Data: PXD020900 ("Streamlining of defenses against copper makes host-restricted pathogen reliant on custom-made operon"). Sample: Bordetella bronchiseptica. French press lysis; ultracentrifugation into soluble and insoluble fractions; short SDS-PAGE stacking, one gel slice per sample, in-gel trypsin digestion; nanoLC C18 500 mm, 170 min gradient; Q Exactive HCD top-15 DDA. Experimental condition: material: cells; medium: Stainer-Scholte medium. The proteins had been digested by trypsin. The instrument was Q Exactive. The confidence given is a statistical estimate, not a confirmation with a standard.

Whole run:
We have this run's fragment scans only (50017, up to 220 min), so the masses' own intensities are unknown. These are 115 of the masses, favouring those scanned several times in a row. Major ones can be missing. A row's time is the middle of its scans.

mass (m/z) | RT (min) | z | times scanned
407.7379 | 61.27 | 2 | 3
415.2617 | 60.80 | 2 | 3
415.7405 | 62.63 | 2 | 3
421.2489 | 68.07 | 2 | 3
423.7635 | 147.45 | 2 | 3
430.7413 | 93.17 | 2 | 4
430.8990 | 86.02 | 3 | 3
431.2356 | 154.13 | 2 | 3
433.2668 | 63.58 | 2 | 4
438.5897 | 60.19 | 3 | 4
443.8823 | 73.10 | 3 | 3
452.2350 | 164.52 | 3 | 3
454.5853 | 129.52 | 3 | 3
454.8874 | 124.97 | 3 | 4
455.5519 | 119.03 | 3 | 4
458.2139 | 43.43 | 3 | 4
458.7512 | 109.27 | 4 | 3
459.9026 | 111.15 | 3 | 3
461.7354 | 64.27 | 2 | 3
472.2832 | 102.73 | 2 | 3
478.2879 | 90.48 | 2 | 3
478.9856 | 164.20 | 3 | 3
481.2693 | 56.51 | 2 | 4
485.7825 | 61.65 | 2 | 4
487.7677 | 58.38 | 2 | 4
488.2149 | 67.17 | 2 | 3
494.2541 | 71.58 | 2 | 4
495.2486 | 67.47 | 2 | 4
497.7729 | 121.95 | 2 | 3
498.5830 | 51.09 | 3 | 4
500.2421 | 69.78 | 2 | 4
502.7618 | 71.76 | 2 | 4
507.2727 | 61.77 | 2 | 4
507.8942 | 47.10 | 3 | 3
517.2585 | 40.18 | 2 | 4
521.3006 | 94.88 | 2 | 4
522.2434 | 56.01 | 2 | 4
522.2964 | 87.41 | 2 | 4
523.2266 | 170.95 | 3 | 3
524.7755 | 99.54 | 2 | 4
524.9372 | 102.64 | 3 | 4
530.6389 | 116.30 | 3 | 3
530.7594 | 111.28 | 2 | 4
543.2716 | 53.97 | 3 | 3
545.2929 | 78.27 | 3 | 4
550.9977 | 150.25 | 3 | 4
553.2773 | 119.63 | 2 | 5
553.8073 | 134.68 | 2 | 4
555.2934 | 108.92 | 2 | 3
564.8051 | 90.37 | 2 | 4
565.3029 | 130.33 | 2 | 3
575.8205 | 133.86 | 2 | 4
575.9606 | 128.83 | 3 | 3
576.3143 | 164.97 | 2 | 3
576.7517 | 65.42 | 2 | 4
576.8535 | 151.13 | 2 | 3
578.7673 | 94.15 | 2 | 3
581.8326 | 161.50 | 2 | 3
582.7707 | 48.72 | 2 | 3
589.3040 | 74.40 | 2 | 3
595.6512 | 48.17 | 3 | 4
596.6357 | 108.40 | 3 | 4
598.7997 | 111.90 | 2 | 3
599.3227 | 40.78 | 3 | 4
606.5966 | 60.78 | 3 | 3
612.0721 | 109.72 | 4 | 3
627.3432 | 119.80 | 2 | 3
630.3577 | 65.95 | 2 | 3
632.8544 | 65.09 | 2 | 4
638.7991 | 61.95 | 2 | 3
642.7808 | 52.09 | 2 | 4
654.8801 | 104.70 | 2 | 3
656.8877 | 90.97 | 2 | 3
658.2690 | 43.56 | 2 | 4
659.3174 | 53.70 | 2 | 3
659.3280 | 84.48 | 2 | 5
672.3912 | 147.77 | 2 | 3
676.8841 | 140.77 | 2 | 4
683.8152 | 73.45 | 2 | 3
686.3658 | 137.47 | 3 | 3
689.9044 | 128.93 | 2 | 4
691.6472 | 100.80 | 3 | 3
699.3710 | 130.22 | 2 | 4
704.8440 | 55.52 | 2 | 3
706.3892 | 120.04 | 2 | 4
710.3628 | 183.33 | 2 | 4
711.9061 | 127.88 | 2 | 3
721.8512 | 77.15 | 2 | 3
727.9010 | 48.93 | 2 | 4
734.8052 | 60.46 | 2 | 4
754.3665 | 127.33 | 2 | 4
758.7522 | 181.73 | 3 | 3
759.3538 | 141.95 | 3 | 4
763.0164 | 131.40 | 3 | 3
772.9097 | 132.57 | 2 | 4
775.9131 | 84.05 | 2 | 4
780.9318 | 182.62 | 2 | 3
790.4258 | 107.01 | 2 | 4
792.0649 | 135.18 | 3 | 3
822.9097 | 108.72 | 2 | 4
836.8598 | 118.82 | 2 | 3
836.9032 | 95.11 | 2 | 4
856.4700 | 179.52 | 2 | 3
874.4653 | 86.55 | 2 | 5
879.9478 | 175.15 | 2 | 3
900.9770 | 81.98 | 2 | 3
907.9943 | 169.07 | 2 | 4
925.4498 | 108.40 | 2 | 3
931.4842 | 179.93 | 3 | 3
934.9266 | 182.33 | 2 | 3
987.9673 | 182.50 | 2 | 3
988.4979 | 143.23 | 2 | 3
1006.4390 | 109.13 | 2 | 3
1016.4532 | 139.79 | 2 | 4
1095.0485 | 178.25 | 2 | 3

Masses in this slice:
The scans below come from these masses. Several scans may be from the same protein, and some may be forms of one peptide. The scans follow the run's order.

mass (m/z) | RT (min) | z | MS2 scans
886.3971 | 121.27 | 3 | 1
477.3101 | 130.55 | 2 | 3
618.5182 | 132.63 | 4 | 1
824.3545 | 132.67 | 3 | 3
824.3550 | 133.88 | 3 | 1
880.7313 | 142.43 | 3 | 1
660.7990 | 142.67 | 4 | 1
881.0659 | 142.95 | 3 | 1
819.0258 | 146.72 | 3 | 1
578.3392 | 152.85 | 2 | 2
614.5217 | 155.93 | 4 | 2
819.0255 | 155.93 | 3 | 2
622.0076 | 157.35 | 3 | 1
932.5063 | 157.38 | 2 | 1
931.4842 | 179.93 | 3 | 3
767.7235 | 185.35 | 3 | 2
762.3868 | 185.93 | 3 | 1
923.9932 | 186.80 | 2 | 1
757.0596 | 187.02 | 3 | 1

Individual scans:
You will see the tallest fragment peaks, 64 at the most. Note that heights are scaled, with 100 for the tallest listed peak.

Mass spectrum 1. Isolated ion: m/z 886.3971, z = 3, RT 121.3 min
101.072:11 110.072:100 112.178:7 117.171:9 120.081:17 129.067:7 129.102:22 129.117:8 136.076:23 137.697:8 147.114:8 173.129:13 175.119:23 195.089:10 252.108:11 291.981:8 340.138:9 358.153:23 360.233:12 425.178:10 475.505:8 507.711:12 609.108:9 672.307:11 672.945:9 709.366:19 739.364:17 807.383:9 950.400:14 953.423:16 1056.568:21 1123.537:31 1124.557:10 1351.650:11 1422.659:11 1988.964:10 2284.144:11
Fragment assignments:
imm(H): 110.07
y1-H2O: 129.10
imm(Y): 136.08
y1: 147.11
GH internal: 195.09
HN internal: 252.11
b3-H2O: 340.14
b3: 358.15
y3: 360.23
b6: 672.31
y6: 709.37
b8: 950.40
y8: 953.42
y10: 1123.54
y12: 1351.65
y13: 1422.66
Sequence: YGHNTVYDHM(ox)ALDGLEDAYDRGK isolated at M+1
Confidence: 0.90
Protein: Acetyl-CoA acetyltransferase (BB4947, A0A0H3LYK1)

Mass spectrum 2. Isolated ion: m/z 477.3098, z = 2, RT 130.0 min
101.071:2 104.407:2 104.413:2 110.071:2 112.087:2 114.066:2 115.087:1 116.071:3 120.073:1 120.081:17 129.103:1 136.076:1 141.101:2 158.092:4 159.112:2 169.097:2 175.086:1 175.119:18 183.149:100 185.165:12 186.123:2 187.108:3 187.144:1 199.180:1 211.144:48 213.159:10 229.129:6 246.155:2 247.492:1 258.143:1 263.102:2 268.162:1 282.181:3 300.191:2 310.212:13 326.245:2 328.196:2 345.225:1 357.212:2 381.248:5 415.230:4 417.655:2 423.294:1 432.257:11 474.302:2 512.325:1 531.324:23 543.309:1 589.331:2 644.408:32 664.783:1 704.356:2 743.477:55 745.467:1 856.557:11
Fragment assignments:
imm(R-NH3): 112.09
y1-NH3: 158.09
VS-CO internal: 159.11
VS-H2O internal: 169.10
y1: 175.12
a2: 183.15
IV-CO internal: 185.17
VS internal: 187.11
b2: 211.14
IV internal: 213.16
y2-NH3: 229.13
y2: 246.16
SVA internal: 258.14
IVS-H2O internal: 282.18
IVS internal: 300.19
b3: 310.21
IVI internal: 326.25
y3-NH3: 328.20
y3: 345.23
VSVA internal: 357.21
y4-NH3: 415.23
b4: 423.29
y4: 432.26
y5: 531.32
y6: 644.41
y7: 743.48
y8: 856.56
Sequence: PIVIVSVAR
Confidence: 0.99
Protein: Acetyl-CoA acetyltransferase (BB4947, A0A0H3LYK1)

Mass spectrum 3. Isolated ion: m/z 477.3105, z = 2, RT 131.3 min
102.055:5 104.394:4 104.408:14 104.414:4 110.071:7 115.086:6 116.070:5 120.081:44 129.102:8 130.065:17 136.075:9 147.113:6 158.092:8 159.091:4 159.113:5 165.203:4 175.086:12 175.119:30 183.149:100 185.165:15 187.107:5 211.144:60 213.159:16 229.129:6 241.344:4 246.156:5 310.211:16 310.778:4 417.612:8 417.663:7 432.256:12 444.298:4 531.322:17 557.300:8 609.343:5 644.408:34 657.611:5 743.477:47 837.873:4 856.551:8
The same precursor as scan 2. Recurring here: scan 2's b2, b3, y1, y2, y4, y5, y6 and y7.
Fragment assignments:
y1-NH3: 158.09
VS-CO internal: 159.11
y1: 175.12
a2: 183.15
IV-CO internal: 185.17
VS internal: 187.11
b2: 211.14
IV internal: 213.16
y2-NH3: 229.13
y2: 246.16
b3: 310.21
y4: 432.26
y5: 531.32
y6: 644.41
y7: 743.48
Sequence: PIVIVSVAR
Confidence: 0.99
Protein: Acetyl-CoA acetyltransferase (BB4947, A0A0H3LYK1)

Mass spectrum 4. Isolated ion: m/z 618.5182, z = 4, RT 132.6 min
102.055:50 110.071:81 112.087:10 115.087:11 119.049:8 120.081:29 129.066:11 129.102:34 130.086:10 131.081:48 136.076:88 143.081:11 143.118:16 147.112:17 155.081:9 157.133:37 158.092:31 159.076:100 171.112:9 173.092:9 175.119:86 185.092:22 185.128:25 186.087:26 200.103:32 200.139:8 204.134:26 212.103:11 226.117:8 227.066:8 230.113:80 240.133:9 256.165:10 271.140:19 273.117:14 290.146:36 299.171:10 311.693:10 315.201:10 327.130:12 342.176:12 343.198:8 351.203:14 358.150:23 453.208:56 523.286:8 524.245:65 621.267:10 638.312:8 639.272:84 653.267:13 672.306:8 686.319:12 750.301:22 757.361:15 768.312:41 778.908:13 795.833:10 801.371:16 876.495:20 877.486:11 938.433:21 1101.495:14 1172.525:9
Fragment assignments:
imm(E): 102.06
imm(H): 110.07
imm(R-NH3): 112.09
imm(Y): 136.08
GL-CO internal: 143.12
AL-CO internal: 157.13
y1-NH3: 158.09
GL internal: 171.11
y1: 175.12
AL internal: 185.13
y2-NH3: 273.12
y2: 290.15
b3: 358.15
y3: 453.21
y4: 524.25
y5-H2O: 621.27
y5: 639.27
b11++: 653.27
b6: 672.31
y6-H2O: 750.30
y6: 768.31
b14++: 795.83
Sequence: YGHNTVYDHM(ox)ALDGLEDAYDR
Confidence: 0.99
Protein: Acetyl-CoA acetyltransferase (BB4947, A0A0H3LYK1)
Looks chimeric with: SAAIAAGAAAYHYDATFGK/3 at m/z 619.30, with y1 147.11, b2 159.08, y2 204.13, b3 230.11, b4 343.20, y3 351.20, y5 523.29, y6 638.31, y7 801.37, y8 938.43, y9 1101.50

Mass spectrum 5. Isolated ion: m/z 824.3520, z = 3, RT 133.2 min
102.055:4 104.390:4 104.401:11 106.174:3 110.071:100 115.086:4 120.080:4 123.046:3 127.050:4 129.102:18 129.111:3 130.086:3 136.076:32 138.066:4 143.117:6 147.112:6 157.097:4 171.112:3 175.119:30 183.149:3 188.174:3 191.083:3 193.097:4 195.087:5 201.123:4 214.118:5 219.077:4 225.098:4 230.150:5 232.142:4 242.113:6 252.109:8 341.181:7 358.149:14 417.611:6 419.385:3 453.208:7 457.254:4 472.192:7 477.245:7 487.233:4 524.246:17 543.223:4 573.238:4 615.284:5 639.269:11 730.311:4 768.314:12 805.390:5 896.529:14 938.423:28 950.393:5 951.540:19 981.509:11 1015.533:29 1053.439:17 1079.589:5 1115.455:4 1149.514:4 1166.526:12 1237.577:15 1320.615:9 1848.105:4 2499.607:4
The same neutral mass as scan 4, in a different charge state. Shared peaks include scan 4's b3, y1, y3, y4, y5 and y6.
Fragment assignments:
imm(E): 102.06
imm(H): 110.07
imm(R): 129.11
imm(Y): 136.08
GL-CO internal: 143.12
GL internal: 171.11
y1: 175.12
M(ox)A-CO internal: 191.08
a2: 193.10
GH internal: 195.09
TV internal: 201.12
M(ox)A internal: 219.08
HN internal: 252.11
b3: 358.15
y3: 453.21
b4: 472.19
y4: 524.25
b5: 573.24
y5: 639.27
y6: 768.31
y8: 938.42
b8: 950.39
y9: 1053.44
y10-NH3: 1149.51
y10: 1166.53
y11: 1237.58
Sequence: YGHNTVYDHM(ox)ALDGLEDAYDR
Confidence: 0.90
Protein: Acetyl-CoA acetyltransferase (BB4947, A0A0H3LYK1)

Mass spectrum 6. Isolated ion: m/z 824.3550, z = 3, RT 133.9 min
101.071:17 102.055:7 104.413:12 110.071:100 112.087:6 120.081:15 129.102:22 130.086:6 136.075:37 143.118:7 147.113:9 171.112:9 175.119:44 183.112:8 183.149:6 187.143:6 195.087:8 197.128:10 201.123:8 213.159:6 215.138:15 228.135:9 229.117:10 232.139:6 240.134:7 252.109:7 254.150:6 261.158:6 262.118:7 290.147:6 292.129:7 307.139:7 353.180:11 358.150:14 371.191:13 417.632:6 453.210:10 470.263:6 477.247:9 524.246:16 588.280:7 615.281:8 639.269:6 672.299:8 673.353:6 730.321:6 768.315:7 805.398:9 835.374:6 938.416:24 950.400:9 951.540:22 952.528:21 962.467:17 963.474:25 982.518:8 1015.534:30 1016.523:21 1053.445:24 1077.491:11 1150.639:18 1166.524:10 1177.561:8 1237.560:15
Same neutral mass as scan 4, at another charge. Shared peaks include scan 4's b3, b6, y1, y2, y3, y4, y5 and y6.
Fragment assignments:
imm(E): 102.06
imm(H): 110.07
imm(R-NH3): 112.09
imm(Y): 136.08
y1: 175.12
y2: 290.15
b3: 358.15
y3: 453.21
y4: 524.25
y5: 639.27
b6: 672.30
y6: 768.32
b7: 835.37
y8: 938.42
b8: 950.40
y9: 1053.45
y10: 1166.52
y11: 1237.56
Sequence: YGHNTVYDHM(ox)ALDGLEDAYDR
Confidence: 0.99
Protein: Acetyl-CoA acetyltransferase (BB4947, A0A0H3LYK1)

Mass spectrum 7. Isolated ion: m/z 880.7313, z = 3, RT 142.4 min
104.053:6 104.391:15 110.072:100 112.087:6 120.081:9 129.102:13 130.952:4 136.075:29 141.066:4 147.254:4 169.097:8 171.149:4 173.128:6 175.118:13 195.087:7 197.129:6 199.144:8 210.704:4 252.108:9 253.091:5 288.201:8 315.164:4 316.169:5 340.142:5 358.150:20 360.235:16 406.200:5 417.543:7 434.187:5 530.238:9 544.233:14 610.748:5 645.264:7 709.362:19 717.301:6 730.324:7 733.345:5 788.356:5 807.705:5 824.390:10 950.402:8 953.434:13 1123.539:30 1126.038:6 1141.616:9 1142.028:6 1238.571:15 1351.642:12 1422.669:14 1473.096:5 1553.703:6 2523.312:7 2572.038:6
Fragment assignments:
imm(M): 104.05
imm(H): 110.07
imm(R-NH3): 112.09
y1-H2O: 129.10
imm(Y): 136.08
GH internal: 195.09
HN internal: 252.11
DH internal: 253.09
NTV internal: 315.16
MAL internal: 316.17
b3-H2O: 340.14
b3: 358.15
y3: 360.24
b9++: 544.23
b11++: 645.26
y6: 709.36
y7: 824.39
b8: 950.40
y8: 953.43
y10: 1123.54
y20++: 1142.03
y11: 1238.57
y12: 1351.64
y13: 1422.67
y14: 1553.70
Sequence: YGHNTVYDHMALDGLEDAYDRGK
Confidence: 0.99
Protein: Acetyl-CoA acetyltransferase (BB4947, A0A0H3LYK1)

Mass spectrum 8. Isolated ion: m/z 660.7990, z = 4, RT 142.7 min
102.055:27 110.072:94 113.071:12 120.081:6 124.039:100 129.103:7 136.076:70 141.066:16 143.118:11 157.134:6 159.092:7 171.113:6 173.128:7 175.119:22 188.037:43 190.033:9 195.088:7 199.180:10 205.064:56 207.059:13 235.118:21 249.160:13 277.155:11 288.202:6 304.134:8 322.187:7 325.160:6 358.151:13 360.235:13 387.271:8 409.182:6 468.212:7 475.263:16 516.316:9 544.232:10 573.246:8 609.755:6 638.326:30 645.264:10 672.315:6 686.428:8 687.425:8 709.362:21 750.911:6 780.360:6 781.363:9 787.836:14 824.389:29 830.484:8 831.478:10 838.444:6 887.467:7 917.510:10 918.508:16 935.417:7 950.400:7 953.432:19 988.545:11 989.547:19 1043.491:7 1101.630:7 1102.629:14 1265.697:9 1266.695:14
Same neutral mass as scan 7, in a different charge state and at about the same time. Shared peaks include scan 7's b3, b8, b9++, y3, y6, y7 and y8.
Fragment assignments:
imm(E): 102.06
imm(H): 110.07
y1-H2O: 129.10
imm(Y): 136.08
y4+++: 159.09
b3: 358.15
y3: 360.24
b7-H2O++: 409.18
b12+++: 468.21
y4: 475.26
b9++: 544.23
b5: 573.25
b10++: 609.76
y5: 638.33
b6: 672.32
y6: 709.36
b14++: 787.84
y7: 824.39
y8-H2O: 935.42
b8: 950.40
y8: 953.43
Sequence: YGHNTVYDHMALDGLEDAYDRGK
Confidence: 0.99
Protein: Acetyl-CoA acetyltransferase (BB4947, A0A0H3LYK1)
Looks chimeric with: GM(ox)VSSPHYLASGSGLEVLR/3 at m/z 659.33, with y1 175.12, b2 205.06, y2 288.20, b3 304.13, y3 387.27, y4 516.32, y9 917.51, y10 988.55, y11 1101.63

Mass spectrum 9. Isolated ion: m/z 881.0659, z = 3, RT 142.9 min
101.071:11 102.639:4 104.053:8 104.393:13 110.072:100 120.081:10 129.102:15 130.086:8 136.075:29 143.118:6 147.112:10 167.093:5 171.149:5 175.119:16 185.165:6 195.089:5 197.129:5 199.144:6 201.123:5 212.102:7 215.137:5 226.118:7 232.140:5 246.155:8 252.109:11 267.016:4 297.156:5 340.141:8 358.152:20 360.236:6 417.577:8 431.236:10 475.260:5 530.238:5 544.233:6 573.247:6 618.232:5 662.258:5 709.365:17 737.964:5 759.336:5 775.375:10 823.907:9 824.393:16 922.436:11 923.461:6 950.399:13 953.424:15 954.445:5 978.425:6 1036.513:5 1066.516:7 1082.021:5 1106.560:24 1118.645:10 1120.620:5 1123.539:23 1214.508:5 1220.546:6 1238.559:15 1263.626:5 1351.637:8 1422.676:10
Fragment assignments:
imm(M): 104.05
imm(H): 110.07
y1-H2O: 129.10
y1-NH3: 130.09
imm(Y): 136.08
y1: 147.11
GH-CO internal: 167.09
GH internal: 195.09
TV internal: 201.12
HN internal: 252.11
b3-H2O: 340.14
b3: 358.15
y3: 360.24
y4: 475.26
b9++: 544.23
b5: 573.25
y6: 709.37
b13++: 759.34
y7: 824.39
b8: 950.40
y8: 953.42
y9: 1066.52
y10: 1123.54
y11-H2O: 1220.55
y11: 1238.56
y12: 1351.64
y13: 1422.68
Sequence: YGHNTVYDHMALDGLEDAYDRGK isolated at M+1
Confidence: 0.99
Protein: Acetyl-CoA acetyltransferase (BB4947, A0A0H3LYK1)

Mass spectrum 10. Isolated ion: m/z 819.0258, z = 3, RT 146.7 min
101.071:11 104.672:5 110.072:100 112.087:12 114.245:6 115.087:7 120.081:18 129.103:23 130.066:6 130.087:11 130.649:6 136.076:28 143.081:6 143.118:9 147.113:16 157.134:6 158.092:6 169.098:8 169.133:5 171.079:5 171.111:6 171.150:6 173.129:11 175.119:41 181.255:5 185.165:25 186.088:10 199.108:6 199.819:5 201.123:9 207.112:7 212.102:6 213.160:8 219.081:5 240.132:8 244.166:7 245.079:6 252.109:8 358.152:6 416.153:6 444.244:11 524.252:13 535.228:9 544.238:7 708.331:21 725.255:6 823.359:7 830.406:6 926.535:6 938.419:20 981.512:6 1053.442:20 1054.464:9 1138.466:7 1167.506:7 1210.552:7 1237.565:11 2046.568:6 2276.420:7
Against scan 5, the neutral mass is about 15.98 Da lighter. The peaks in common include that scan's b3, y1, y4, y8, y9 and y11.
Fragment assignments:
imm(H): 110.07
imm(R-NH3): 112.09
imm(Y): 136.08
y1-NH3: 158.09
y1: 175.12
b3: 358.15
YDH internal: 416.15
y4: 524.25
b9-H2O++: 535.23
b9++: 544.24
y8: 938.42
y9: 1053.44
y11: 1237.57
Sequence: YGHNTVYDHMALDGLEDAYDR
Confidence: 0.90
Protein: Acetyl-CoA acetyltransferase (BB4947, A0A0H3LYK1)

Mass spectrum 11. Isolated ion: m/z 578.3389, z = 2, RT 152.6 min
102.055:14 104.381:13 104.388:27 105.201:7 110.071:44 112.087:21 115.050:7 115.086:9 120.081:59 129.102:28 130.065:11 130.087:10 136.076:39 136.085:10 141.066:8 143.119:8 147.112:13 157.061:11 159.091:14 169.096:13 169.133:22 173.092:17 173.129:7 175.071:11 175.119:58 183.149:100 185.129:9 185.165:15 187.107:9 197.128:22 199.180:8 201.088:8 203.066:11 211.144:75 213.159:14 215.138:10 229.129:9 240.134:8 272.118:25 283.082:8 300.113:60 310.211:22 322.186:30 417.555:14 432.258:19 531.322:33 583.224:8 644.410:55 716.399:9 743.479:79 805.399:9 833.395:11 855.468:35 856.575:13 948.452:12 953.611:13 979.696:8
Against scan 3, the neutral mass is about 202.06 Da heavier. Shared peaks include that scan's y1, y4, y5, y6 and y7.
Fragment assignments:
imm(R-NH3): 112.09
a2: 175.07
y1: 175.12
b2: 203.07
y2-NH3: 229.13
b3: 300.11
PIV internal: 310.21
y4: 432.26
y5: 531.32
y6: 644.41
y7: 743.48
y8: 856.58
y9: 953.61
Sequence: SDPIVIVSVAR
Confidence: 0.99
Protein: Acetyl-CoA acetyltransferase (BB4947, A0A0H3LYK1)

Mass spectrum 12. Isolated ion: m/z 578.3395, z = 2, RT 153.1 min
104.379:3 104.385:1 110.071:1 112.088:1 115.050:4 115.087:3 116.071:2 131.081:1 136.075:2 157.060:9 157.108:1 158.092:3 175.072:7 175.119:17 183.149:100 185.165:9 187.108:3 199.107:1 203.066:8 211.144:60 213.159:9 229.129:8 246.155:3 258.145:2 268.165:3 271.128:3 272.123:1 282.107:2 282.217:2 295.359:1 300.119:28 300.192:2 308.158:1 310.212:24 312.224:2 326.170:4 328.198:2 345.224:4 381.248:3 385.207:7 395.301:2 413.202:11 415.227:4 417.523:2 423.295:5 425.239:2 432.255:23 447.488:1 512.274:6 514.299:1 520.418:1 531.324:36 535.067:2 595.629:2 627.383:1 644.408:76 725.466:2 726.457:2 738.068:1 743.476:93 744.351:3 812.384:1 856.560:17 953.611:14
Same precursor as scan 11. Shared peaks include that scan's b3, y1, y4, y5, y6, y7, y8 and y9.
Fragment assignments:
imm(R-NH3): 112.09
y1-H2O: 157.11
y1-NH3: 158.09
a2: 175.07
y1: 175.12
PI-CO internal: 183.15
IV-CO internal: 185.17
VS internal: 187.11
b2: 203.07
PI internal: 211.14
IV internal: 213.16
y2-NH3: 229.13
y2: 246.16
SVA internal: 258.15
a3: 272.12
b3-H2O: 282.11
b3: 300.12
IVS internal: 300.19
PIV internal: 310.21
DPI internal: 326.17
y3-NH3: 328.20
y3: 345.22
a4: 385.21
b4: 413.20
y4-NH3: 415.23
PIVI internal: 423.30
DPIV internal: 425.24
y4: 432.26
b5: 512.27
y5-NH3: 514.30
y5: 531.32
y6-NH3: 627.38
y6: 644.41
y7-H2O: 725.47
y7: 743.48
y8: 856.56
y9: 953.61
Sequence: SDPIVIVSVAR
Confidence: 0.99
Protein: Acetyl-CoA acetyltransferase (BB4947, A0A0H3LYK1)

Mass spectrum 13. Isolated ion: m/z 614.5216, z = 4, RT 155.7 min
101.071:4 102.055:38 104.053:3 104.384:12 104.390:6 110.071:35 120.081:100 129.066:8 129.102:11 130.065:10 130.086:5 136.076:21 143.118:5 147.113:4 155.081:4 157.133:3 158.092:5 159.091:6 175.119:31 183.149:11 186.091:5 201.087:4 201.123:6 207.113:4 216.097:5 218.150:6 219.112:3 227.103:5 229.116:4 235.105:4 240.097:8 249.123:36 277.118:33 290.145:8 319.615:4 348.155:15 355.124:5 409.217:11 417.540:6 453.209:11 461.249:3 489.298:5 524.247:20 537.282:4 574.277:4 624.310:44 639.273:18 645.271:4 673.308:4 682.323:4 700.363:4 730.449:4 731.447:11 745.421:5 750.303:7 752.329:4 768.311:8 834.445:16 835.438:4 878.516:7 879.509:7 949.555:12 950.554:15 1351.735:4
Against scan 5, this peptide measures about 15.98 Da lighter. Shared peaks include that scan's y1, y3, y4, y5 and y6.
Fragment assignments:
imm(E): 102.06
imm(M): 104.05
imm(H): 110.07
imm(Y): 136.08
y1-NH3: 158.09
y1: 175.12
y2: 290.15
y3: 453.21
y4: 524.25
y5: 639.27
b11++: 645.27
y6-H2O: 750.30
y6: 768.31
Sequence: YGHNTVYDHMALDGLEDAYDR
Confidence: 0.90
Protein: Acetyl-CoA acetyltransferase (BB4947, A0A0H3LYK1)

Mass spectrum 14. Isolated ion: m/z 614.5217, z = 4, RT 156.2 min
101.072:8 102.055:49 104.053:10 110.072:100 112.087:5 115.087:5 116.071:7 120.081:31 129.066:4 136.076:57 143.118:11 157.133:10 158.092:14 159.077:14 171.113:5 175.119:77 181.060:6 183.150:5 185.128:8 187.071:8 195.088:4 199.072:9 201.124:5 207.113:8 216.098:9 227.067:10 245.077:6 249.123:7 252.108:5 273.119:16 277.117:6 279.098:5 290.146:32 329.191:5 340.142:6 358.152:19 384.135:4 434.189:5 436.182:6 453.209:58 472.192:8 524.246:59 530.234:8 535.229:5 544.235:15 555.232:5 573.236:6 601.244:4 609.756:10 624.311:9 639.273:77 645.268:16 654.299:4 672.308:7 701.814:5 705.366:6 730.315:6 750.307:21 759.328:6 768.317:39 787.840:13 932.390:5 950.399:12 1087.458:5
The same precursor as scan 13. Recurring here: that scan's b11++, y1, y2, y3, y4, y5 and y6.
Fragment assignments:
imm(E): 102.06
imm(M): 104.05
imm(H): 110.07
imm(R-NH3): 112.09
imm(Y): 136.08
GL-CO internal: 143.12
AL-CO internal: 157.13
y1-NH3: 158.09
DA-CO internal: 159.08
GL internal: 171.11
y1: 175.12
AL internal: 185.13
DA internal: 187.07
GH internal: 195.09
TV internal: 201.12
NT internal: 216.10
ED-H2O internal: 227.07
ED internal: 245.08
HN internal: 252.11
y2-NH3: 273.12
YD internal: 279.10
y2: 290.15
b3-H2O: 340.14
b3: 358.15
DHM internal: 384.14
y3-NH3: 436.18
y3: 453.21
b4: 472.19
y4: 524.25
b9-H2O++: 535.23
b9++: 544.24
b5-H2O: 555.23
b5: 573.24
b10-NH3++: 601.24
b10++: 609.76
y5: 639.27
b11++: 645.27
b6-H2O: 654.30
b6: 672.31
b12++: 701.81
y6-H2O: 750.31
b13++: 759.33
y6: 768.32
b14++: 787.84
b8-H2O: 932.39
b8: 950.40
b9: 1087.46
Sequence: YGHNTVYDHMALDGLEDAYDR
Confidence: 0.99
Protein: Acetyl-CoA acetyltransferase (BB4947, A0A0H3LYK1)

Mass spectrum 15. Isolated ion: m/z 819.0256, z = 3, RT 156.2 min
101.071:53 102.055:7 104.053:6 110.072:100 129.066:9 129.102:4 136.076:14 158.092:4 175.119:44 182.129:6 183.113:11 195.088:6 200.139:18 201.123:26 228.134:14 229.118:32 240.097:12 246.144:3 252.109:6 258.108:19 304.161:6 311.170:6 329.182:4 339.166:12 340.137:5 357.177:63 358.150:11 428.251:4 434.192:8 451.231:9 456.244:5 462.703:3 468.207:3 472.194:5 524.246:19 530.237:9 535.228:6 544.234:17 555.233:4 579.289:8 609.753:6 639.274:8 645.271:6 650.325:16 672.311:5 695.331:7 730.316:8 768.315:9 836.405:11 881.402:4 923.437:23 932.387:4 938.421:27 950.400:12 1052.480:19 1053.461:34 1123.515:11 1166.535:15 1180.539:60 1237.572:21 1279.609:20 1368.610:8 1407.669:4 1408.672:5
Same precursor as scan 10, but 9 min later. The peaks in common include that scan's b3, b9++, y1, y4, y8 and y11.
Fragment assignments:
imm(E): 102.06
imm(M): 104.05
imm(H): 110.07
imm(Y): 136.08
y1-NH3: 158.09
y1: 175.12
TV-H2O internal: 183.11
GH internal: 195.09
TV internal: 201.12
HN internal: 252.11
b3-H2O: 340.14
b3: 358.15
b4: 472.19
y4: 524.25
b9-H2O++: 535.23
b9++: 544.23
b5-H2O: 555.23
b10++: 609.75
y5: 639.27
b11++: 645.27
b6: 672.31
y6: 768.32
y7: 881.40
b8-H2O: 932.39
y8: 938.42
b8: 950.40
y10: 1166.54
y11: 1237.57
y12: 1368.61
Sequence: YGHNTVYDHMALDGLEDAYDR
Confidence: 0.99
Protein: Acetyl-CoA acetyltransferase (BB4947, A0A0H3LYK1)
Looks chimeric with: VEQVGAESWAQFER/2 at m/z 818.39, with b2 229.12, y2 304.16, b3 357.18, y3 451.23, b4 456.24, y4 579.29, y5 650.33, y6 836.41, y7 923.44, y8 1052.48, y9 1123.52, y10 1180.54, y11 1279.61, y12 1407.67

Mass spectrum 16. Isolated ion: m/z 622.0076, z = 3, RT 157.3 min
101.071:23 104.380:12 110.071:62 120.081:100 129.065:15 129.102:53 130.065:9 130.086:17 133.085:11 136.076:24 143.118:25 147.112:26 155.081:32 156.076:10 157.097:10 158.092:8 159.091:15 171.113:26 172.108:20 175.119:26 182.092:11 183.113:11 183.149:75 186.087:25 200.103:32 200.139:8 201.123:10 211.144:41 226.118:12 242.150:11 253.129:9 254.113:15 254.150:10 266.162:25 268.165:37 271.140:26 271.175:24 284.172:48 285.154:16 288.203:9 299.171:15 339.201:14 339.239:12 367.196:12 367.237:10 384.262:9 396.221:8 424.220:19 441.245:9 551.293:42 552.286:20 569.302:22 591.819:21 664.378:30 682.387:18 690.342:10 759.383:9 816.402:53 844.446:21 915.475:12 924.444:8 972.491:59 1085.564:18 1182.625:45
Fragment assignments:
a1: 101.07
imm(H): 110.07
GA internal: 129.07
y1-H2O: 129.10
y1-NH3: 130.09
LG-CO internal: 143.12
y1: 147.11
GV internal: 157.10
LG internal: 171.11
a2: 172.11
b2-H2O: 182.09
LP-CO internal: 183.15
GAG internal: 186.09
b2: 200.10
LP internal: 211.14
ALG internal: 242.15
b3-H2O: 253.13
b3-NH3: 254.11
y2-H2O: 266.16
GLP internal: 268.17
b3: 271.14
y2: 284.17
LGAG internal: 299.17
AGLP internal: 339.20
b4-NH3: 367.20
b5-NH3: 424.22
b5: 441.25
b7-H2O: 551.29
b7: 569.30
y11++: 591.82
b8-H2O: 664.38
b8: 682.39
y6: 759.38
y7: 816.40
y8: 915.48
y9: 972.49
y10: 1085.56
y11: 1182.63
Sequence: QAALGAGLPLGVGC(cam)TTIHK
Confidence: 0.99
Protein: Acetyl-CoA acetyltransferase (BB4947, A0A0H3LYK1)

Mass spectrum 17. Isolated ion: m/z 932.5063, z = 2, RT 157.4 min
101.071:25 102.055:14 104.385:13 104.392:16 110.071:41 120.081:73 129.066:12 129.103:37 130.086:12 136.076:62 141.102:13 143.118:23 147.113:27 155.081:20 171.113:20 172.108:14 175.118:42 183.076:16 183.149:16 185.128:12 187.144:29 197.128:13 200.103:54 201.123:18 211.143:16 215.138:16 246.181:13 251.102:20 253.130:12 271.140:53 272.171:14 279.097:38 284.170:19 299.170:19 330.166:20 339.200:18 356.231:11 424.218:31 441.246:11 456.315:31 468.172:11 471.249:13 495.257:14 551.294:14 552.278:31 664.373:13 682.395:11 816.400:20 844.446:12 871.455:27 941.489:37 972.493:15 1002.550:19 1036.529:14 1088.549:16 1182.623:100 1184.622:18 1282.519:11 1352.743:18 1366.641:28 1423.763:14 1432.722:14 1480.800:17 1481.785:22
Same neutral mass as scan 16, in a different charge state and at about the same time. The peaks in common include scan 16's b3, b5, b8, y1, y2, y7, y9 and y11.
Fragment assignments:
a1: 101.07
imm(H): 110.07
y1-H2O: 129.10
y1-NH3: 130.09
y1: 147.11
a2: 172.11
b2-NH3: 183.08
b2: 200.10
b3-H2O: 253.13
b3: 271.14
y2: 284.17
LGAG internal: 299.17
AGLP internal: 339.20
b5-NH3: 424.22
b5: 441.25
b6-NH3: 495.26
b7-H2O: 551.29
b7-NH3: 552.28
b8-H2O: 664.37
b8: 682.40
y7: 816.40
y9: 972.49
y11: 1182.62
y13: 1352.74
y14: 1423.76
y15: 1480.80
Sequence: QAALGAGLPLGVGC(cam)TTIHK
Confidence: 0.99
Protein: Acetyl-CoA acetyltransferase (BB4947, A0A0H3LYK1)

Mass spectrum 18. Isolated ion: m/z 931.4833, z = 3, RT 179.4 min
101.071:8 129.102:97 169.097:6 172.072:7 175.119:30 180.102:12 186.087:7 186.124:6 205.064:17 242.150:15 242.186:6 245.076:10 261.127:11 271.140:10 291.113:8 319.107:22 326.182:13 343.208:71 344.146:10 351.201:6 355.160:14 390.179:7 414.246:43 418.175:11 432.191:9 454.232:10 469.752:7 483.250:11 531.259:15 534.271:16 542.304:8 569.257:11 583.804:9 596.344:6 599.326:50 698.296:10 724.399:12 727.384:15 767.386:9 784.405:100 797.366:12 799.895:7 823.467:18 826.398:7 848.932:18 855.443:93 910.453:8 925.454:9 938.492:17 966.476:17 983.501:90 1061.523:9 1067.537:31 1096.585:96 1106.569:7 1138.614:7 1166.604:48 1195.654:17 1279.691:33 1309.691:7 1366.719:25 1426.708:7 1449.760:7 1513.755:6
Fragment assignments:
a2: 101.07
AP internal: 169.10
GN internal: 172.07
y1: 175.12
GQ internal: 186.09
M(ox)G internal: 205.06
b3: 242.15
IK internal: 242.19
DE internal: 245.08
IM(ox) internal: 261.13
GNV internal: 271.14
M(ox)GN internal: 319.11
y3-NH3: 326.18
y3: 343.21
VDE internal: 344.15
PEQ internal: 355.16
y4: 414.25
M(ox)GNV internal: 418.18
IM(ox)GN internal: 432.19
PEQV internal: 454.23
b9++: 469.75
b10++: 534.27
y5: 542.30
PEQVD internal: 569.26
b11++: 583.80
b6: 596.34
y6: 599.33
PEQVDE internal: 698.30
b7: 724.40
y7: 727.38
y8-NH3: 767.39
y8: 784.41
b8: 823.47
b16++: 848.93
y9: 855.44
b9: 938.49
y10-NH3: 966.48
y10: 983.50
b10: 1067.54
y11: 1096.59
a11: 1138.61
b11: 1166.60
y12: 1195.65
b12: 1279.69
y13: 1309.69
y14: 1366.72
y15-CH4SO: 1449.76
y15: 1513.76
Sequence: AGIKPEQVDEVIM(ox)GNVLQAGQGQAPAR
Confidence: 0.99
Protein: Acetyl-CoA acetyltransferase (BB4947, A0A0H3LYK1)

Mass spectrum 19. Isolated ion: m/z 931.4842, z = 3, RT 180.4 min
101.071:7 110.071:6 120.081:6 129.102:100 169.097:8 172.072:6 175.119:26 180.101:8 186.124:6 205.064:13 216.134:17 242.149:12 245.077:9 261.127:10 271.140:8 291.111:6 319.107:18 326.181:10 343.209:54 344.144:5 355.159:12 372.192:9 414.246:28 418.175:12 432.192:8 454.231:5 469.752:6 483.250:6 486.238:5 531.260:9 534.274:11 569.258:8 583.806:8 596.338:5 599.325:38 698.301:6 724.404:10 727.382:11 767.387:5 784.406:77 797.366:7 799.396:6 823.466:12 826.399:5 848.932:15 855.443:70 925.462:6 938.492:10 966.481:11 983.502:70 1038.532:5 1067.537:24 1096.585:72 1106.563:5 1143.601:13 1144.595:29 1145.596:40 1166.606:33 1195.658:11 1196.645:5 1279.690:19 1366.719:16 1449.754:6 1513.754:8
The same precursor as scan 18. Recurring here: that scan's y7, y8, y9, y10, y11, y12, y14 and y15.
Fragment assignments:
a2: 101.07
AP internal: 169.10
GN internal: 172.07
y1: 175.12
M(ox)G internal: 205.06
b3: 242.15
DE internal: 245.08
IM(ox) internal: 261.13
GNV internal: 271.14
M(ox)GN internal: 319.11
y3-NH3: 326.18
y3: 343.21
VDE internal: 344.14
PEQ internal: 355.16
y4: 414.25
M(ox)GNV internal: 418.18
IM(ox)GN internal: 432.19
PEQV internal: 454.23
b9++: 469.75
b10++: 534.27
PEQVD internal: 569.26
b11++: 583.81
b6: 596.34
y6: 599.33
PEQVDE internal: 698.30
b7: 724.40
y7: 727.38
y8-NH3: 767.39
y8: 784.41
b15++: 799.40
b8: 823.47
b16++: 848.93
y9: 855.44
b9: 938.49
y10-NH3: 966.48
y10: 983.50
b10: 1067.54
y11: 1096.59
b11: 1166.61
y12: 1195.66
b12: 1279.69
y14: 1366.72
y15-CH4SO: 1449.75
y15: 1513.75
Sequence: AGIKPEQVDEVIM(ox)GNVLQAGQGQAPAR
Confidence: 0.99
Protein: Acetyl-CoA acetyltransferase (BB4947, A0A0H3LYK1)

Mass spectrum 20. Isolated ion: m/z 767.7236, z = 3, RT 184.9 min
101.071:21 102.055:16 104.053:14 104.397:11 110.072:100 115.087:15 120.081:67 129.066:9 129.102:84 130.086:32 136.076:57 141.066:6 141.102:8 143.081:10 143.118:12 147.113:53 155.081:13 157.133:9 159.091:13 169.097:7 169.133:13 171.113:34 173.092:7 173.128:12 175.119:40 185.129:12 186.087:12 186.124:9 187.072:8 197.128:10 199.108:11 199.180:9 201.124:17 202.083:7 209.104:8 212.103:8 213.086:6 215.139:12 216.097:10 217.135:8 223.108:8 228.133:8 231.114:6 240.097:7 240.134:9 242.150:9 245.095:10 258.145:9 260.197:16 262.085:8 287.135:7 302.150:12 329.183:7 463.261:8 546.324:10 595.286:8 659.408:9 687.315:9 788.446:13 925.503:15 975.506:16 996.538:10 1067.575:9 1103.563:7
Fragment assignments:
imm(E): 102.06
imm(M): 104.05
imm(H): 110.07
y1-H2O: 129.10
y1-NH3: 130.09
y1: 147.11
a2: 171.11
b2: 199.11
GSA internal: 216.10
LGS-H2O internal: 240.13
GLA internal: 242.15
LGS internal: 258.15
y2: 260.20
M(ox)GG internal: 262.09
GSAA internal: 287.14
SGLA internal: 329.18
y9++: 463.26
y6: 546.32
y7: 659.41
y8: 788.45
y9: 925.50
y10: 996.54
y11: 1067.58
Sequence: TPM(ox)GGM(ox)LGSLSGLAAHELGSAAIK
Confidence: 0.90
Protein: Acetyl-CoA acetyltransferase (BB4947, A0A0H3LYK1)

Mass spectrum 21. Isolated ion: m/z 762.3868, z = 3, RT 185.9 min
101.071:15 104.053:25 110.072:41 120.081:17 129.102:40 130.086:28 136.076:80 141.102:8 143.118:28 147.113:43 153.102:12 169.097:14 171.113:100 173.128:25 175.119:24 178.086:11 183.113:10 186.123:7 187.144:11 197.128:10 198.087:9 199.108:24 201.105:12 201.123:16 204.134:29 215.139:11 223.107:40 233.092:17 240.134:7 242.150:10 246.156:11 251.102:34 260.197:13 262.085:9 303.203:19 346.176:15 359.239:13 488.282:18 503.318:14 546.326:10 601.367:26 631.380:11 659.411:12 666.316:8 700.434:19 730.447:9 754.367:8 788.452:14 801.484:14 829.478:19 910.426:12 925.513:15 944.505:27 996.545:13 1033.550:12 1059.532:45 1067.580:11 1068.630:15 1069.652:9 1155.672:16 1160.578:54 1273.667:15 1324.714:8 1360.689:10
Compared with scan 20, this peptide measures about 16.01 Da lighter. Shared peaks include scan 20's y1, y2, y6, y7, y8, y9, y10 and y11.
Fragment assignments:
imm(M): 104.05
imm(H): 110.07
y1-H2O: 129.10
y1-NH3: 130.09
y1: 147.11
a2: 171.11
b2: 199.11
GLA internal: 242.15
y2: 260.20
GGM(ox) internal: 262.09
y6: 546.33
y7: 659.41
y8: 788.45
y9: 925.51
y10: 996.55
y11: 1067.58
y14: 1324.71
Sequence: TPMGGM(ox)LGSLSGLAAHELGSAAIK
Confidence: 0.55
Other contenders: TPM(ox)GGMLGSLSGLAAHELGSAAIK (0.35)
Same sequence; the site is what is uncertain.
Protein: Acetyl-CoA acetyltransferase (BB4947, A0A0H3LYK1)

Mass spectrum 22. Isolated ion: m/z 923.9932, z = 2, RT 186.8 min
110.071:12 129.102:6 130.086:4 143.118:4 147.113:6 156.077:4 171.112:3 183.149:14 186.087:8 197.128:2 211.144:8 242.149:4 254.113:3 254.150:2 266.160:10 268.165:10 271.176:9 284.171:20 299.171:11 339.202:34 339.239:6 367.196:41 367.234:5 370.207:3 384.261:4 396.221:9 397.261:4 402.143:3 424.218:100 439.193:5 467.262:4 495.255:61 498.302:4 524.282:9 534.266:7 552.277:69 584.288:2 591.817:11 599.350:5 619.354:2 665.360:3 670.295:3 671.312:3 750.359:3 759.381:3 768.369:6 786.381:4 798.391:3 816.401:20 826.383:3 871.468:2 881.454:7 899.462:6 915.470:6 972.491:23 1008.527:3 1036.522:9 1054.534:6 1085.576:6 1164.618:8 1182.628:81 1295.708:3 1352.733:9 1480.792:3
Relative to scan 17, the neutral mass is about 17.03 Da lighter. The peaks in common include that scan's y1, y2, y7, y9, y11, y13 and y15. Moved by the same mass: that scan's b3 to 254.11, b5 to 424.22, b8 to 665.36.
Fragment assignments:
imm(H): 110.07
y1-H2O: 129.10
y1-NH3: 130.09
LG-CO internal: 143.12
y1: 147.11
LG internal: 171.11
LP-CO internal: 183.15
GAG internal: 186.09
LP internal: 211.14
ALG internal: 242.15
b3: 254.11
y2-H2O: 266.16
GLP internal: 268.17
y2: 284.17
LGAG internal: 299.17
a4: 339.20
b4: 367.20
PLGV internal: 367.23
a5: 396.22
b5: 424.22
a6: 467.26
b6: 495.26
y4: 498.30
a7: 524.28
b7-H2O: 534.27
b7: 552.28
PLGVGC(cam) internal: 584.29
y11++: 591.82
y5: 599.35
b8: 665.36
y6: 759.38
y7-H2O: 798.39
y7: 816.40
y8: 915.47
y9: 972.49
y10: 1085.58
y11-H2O: 1164.62
y11: 1182.63
y12: 1295.71
y13: 1352.73
y15: 1480.79
Sequence: (pyro)-QAALGAGLPLGVGC(cam)TTIHK
Confidence: 0.99
Protein: Acetyl-CoA acetyltransferase (BB4947, A0A0H3LYK1)

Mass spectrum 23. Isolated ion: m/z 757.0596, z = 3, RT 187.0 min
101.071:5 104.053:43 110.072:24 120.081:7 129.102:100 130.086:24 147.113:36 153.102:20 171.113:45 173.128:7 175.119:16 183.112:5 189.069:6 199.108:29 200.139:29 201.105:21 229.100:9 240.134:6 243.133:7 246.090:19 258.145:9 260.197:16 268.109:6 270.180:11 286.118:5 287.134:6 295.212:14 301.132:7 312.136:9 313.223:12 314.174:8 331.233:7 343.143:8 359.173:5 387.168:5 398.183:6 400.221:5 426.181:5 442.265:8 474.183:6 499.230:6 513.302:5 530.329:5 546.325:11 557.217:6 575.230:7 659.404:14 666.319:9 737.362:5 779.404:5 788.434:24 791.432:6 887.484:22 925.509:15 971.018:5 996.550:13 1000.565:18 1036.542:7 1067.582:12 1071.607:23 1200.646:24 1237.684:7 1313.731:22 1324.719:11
Relative to scan 20, the neutral mass is about 31.99 Da lighter. Shared peaks include scan 20's b2, y1, y2, y6, y7, y9, y10 and y11.
Fragment assignments:
imm(M): 104.05
imm(H): 110.07
y1-H2O: 129.10
y1-NH3: 130.09
y1: 147.11
a2: 171.11
b2: 199.11
LGS-H2O internal: 240.13
MGG internal: 246.09
LGS internal: 258.15
y2: 260.20
GSAA internal: 287.13
b3-H2O: 312.14
y3: 331.23
PMGG internal: 343.14
a4: 359.17
b4: 387.17
b5-H2O: 426.18
PMGGM internal: 474.18
y6: 546.33
b6-H2O: 557.22
b6: 575.23
y7: 659.40
y17++: 791.43
y9: 925.51
y10: 996.55
y11: 1067.58
y13: 1237.68
y14: 1324.72
Sequence: TPMGGMLGSLSGLAAHELGSAAIK
Confidence: 0.99
Protein: Acetyl-CoA acetyltransferase (BB4947, A0A0H3LYK1)
Looks chimeric with: AKLEALVEELIER/2 at m/z 756.93, with y1 175.12, b2 200.14, b3 313.22, b4 442.27, b5 513.30, y4 530.33, y7 887.48, y8 1000.57, y9 1071.61, y10 1200.65, y11 1313.73

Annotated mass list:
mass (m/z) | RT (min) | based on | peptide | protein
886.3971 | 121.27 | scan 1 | YGHNTVYDHM(ox)ALDGLEDAYDRGK isolated at M+1 | Acetyl-CoA acetyltransferase (A0A0H3LYK1)
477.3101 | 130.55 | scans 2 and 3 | PIVIVSVAR | Acetyl-CoA acetyltransferase (A0A0H3LYK1)
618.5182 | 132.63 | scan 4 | YGHNTVYDHM(ox)ALDGLEDAYDR | Acetyl-CoA acetyltransferase (A0A0H3LYK1)
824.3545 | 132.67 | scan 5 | YGHNTVYDHM(ox)ALDGLEDAYDR | Acetyl-CoA acetyltransferase (A0A0H3LYK1)
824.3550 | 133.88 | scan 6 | YGHNTVYDHM(ox)ALDGLEDAYDR | Acetyl-CoA acetyltransferase (A0A0H3LYK1)
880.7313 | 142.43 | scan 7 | YGHNTVYDHMALDGLEDAYDRGK | Acetyl-CoA acetyltransferase (A0A0H3LYK1)
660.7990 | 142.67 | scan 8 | YGHNTVYDHMALDGLEDAYDRGK | Acetyl-CoA acetyltransferase (A0A0H3LYK1)
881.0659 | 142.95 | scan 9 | YGHNTVYDHMALDGLEDAYDRGK isolated at M+1 | Acetyl-CoA acetyltransferase (A0A0H3LYK1)
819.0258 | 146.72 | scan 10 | YGHNTVYDHMALDGLEDAYDR | Acetyl-CoA acetyltransferase (A0A0H3LYK1)
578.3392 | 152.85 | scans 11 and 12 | SDPIVIVSVAR | Acetyl-CoA acetyltransferase (A0A0H3LYK1)
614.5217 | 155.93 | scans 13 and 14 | YGHNTVYDHMALDGLEDAYDR | Acetyl-CoA acetyltransferase (A0A0H3LYK1)
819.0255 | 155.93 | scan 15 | YGHNTVYDHMALDGLEDAYDR | Acetyl-CoA acetyltransferase (A0A0H3LYK1)
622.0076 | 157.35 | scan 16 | QAALGAGLPLGVGC(cam)TTIHK | Acetyl-CoA acetyltransferase (A0A0H3LYK1)
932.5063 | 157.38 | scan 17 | QAALGAGLPLGVGC(cam)TTIHK | Acetyl-CoA acetyltransferase (A0A0H3LYK1)
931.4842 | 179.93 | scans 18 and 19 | AGIKPEQVDEVIM(ox)GNVLQAGQGQAPAR | Acetyl-CoA acetyltransferase (A0A0H3LYK1)
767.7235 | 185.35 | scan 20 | TPM(ox)GGM(ox)LGSLSGLAAHELGSAAIK | Acetyl-CoA acetyltransferase (A0A0H3LYK1)
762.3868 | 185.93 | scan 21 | TPMGGM(ox)LGSLSGLAAHELGSAAIK (site uncertain) | Acetyl-CoA acetyltransferase (A0A0H3LYK1)
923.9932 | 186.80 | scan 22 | (pyro)-QAALGAGLPLGVGC(cam)TTIHK | Acetyl-CoA acetyltransferase (A0A0H3LYK1)
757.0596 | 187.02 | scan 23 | TPMGGMLGSLSGLAAHELGSAAIK | Acetyl-CoA acetyltransferase (A0A0H3LYK1)

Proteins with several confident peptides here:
- Scans 1, 2, 3, 4, 5, 6, 7, 8, 9, 10, 11, 12, 13, 14, 15, 16, 17, 18, 19, 20, 21, 22 and 23: 7 peptides of Acetyl-CoA acetyltransferase (BB4947, A0A0H3LYK1). These scans cover residues 2-36, 42-87 and 135-157 of its 393 residues.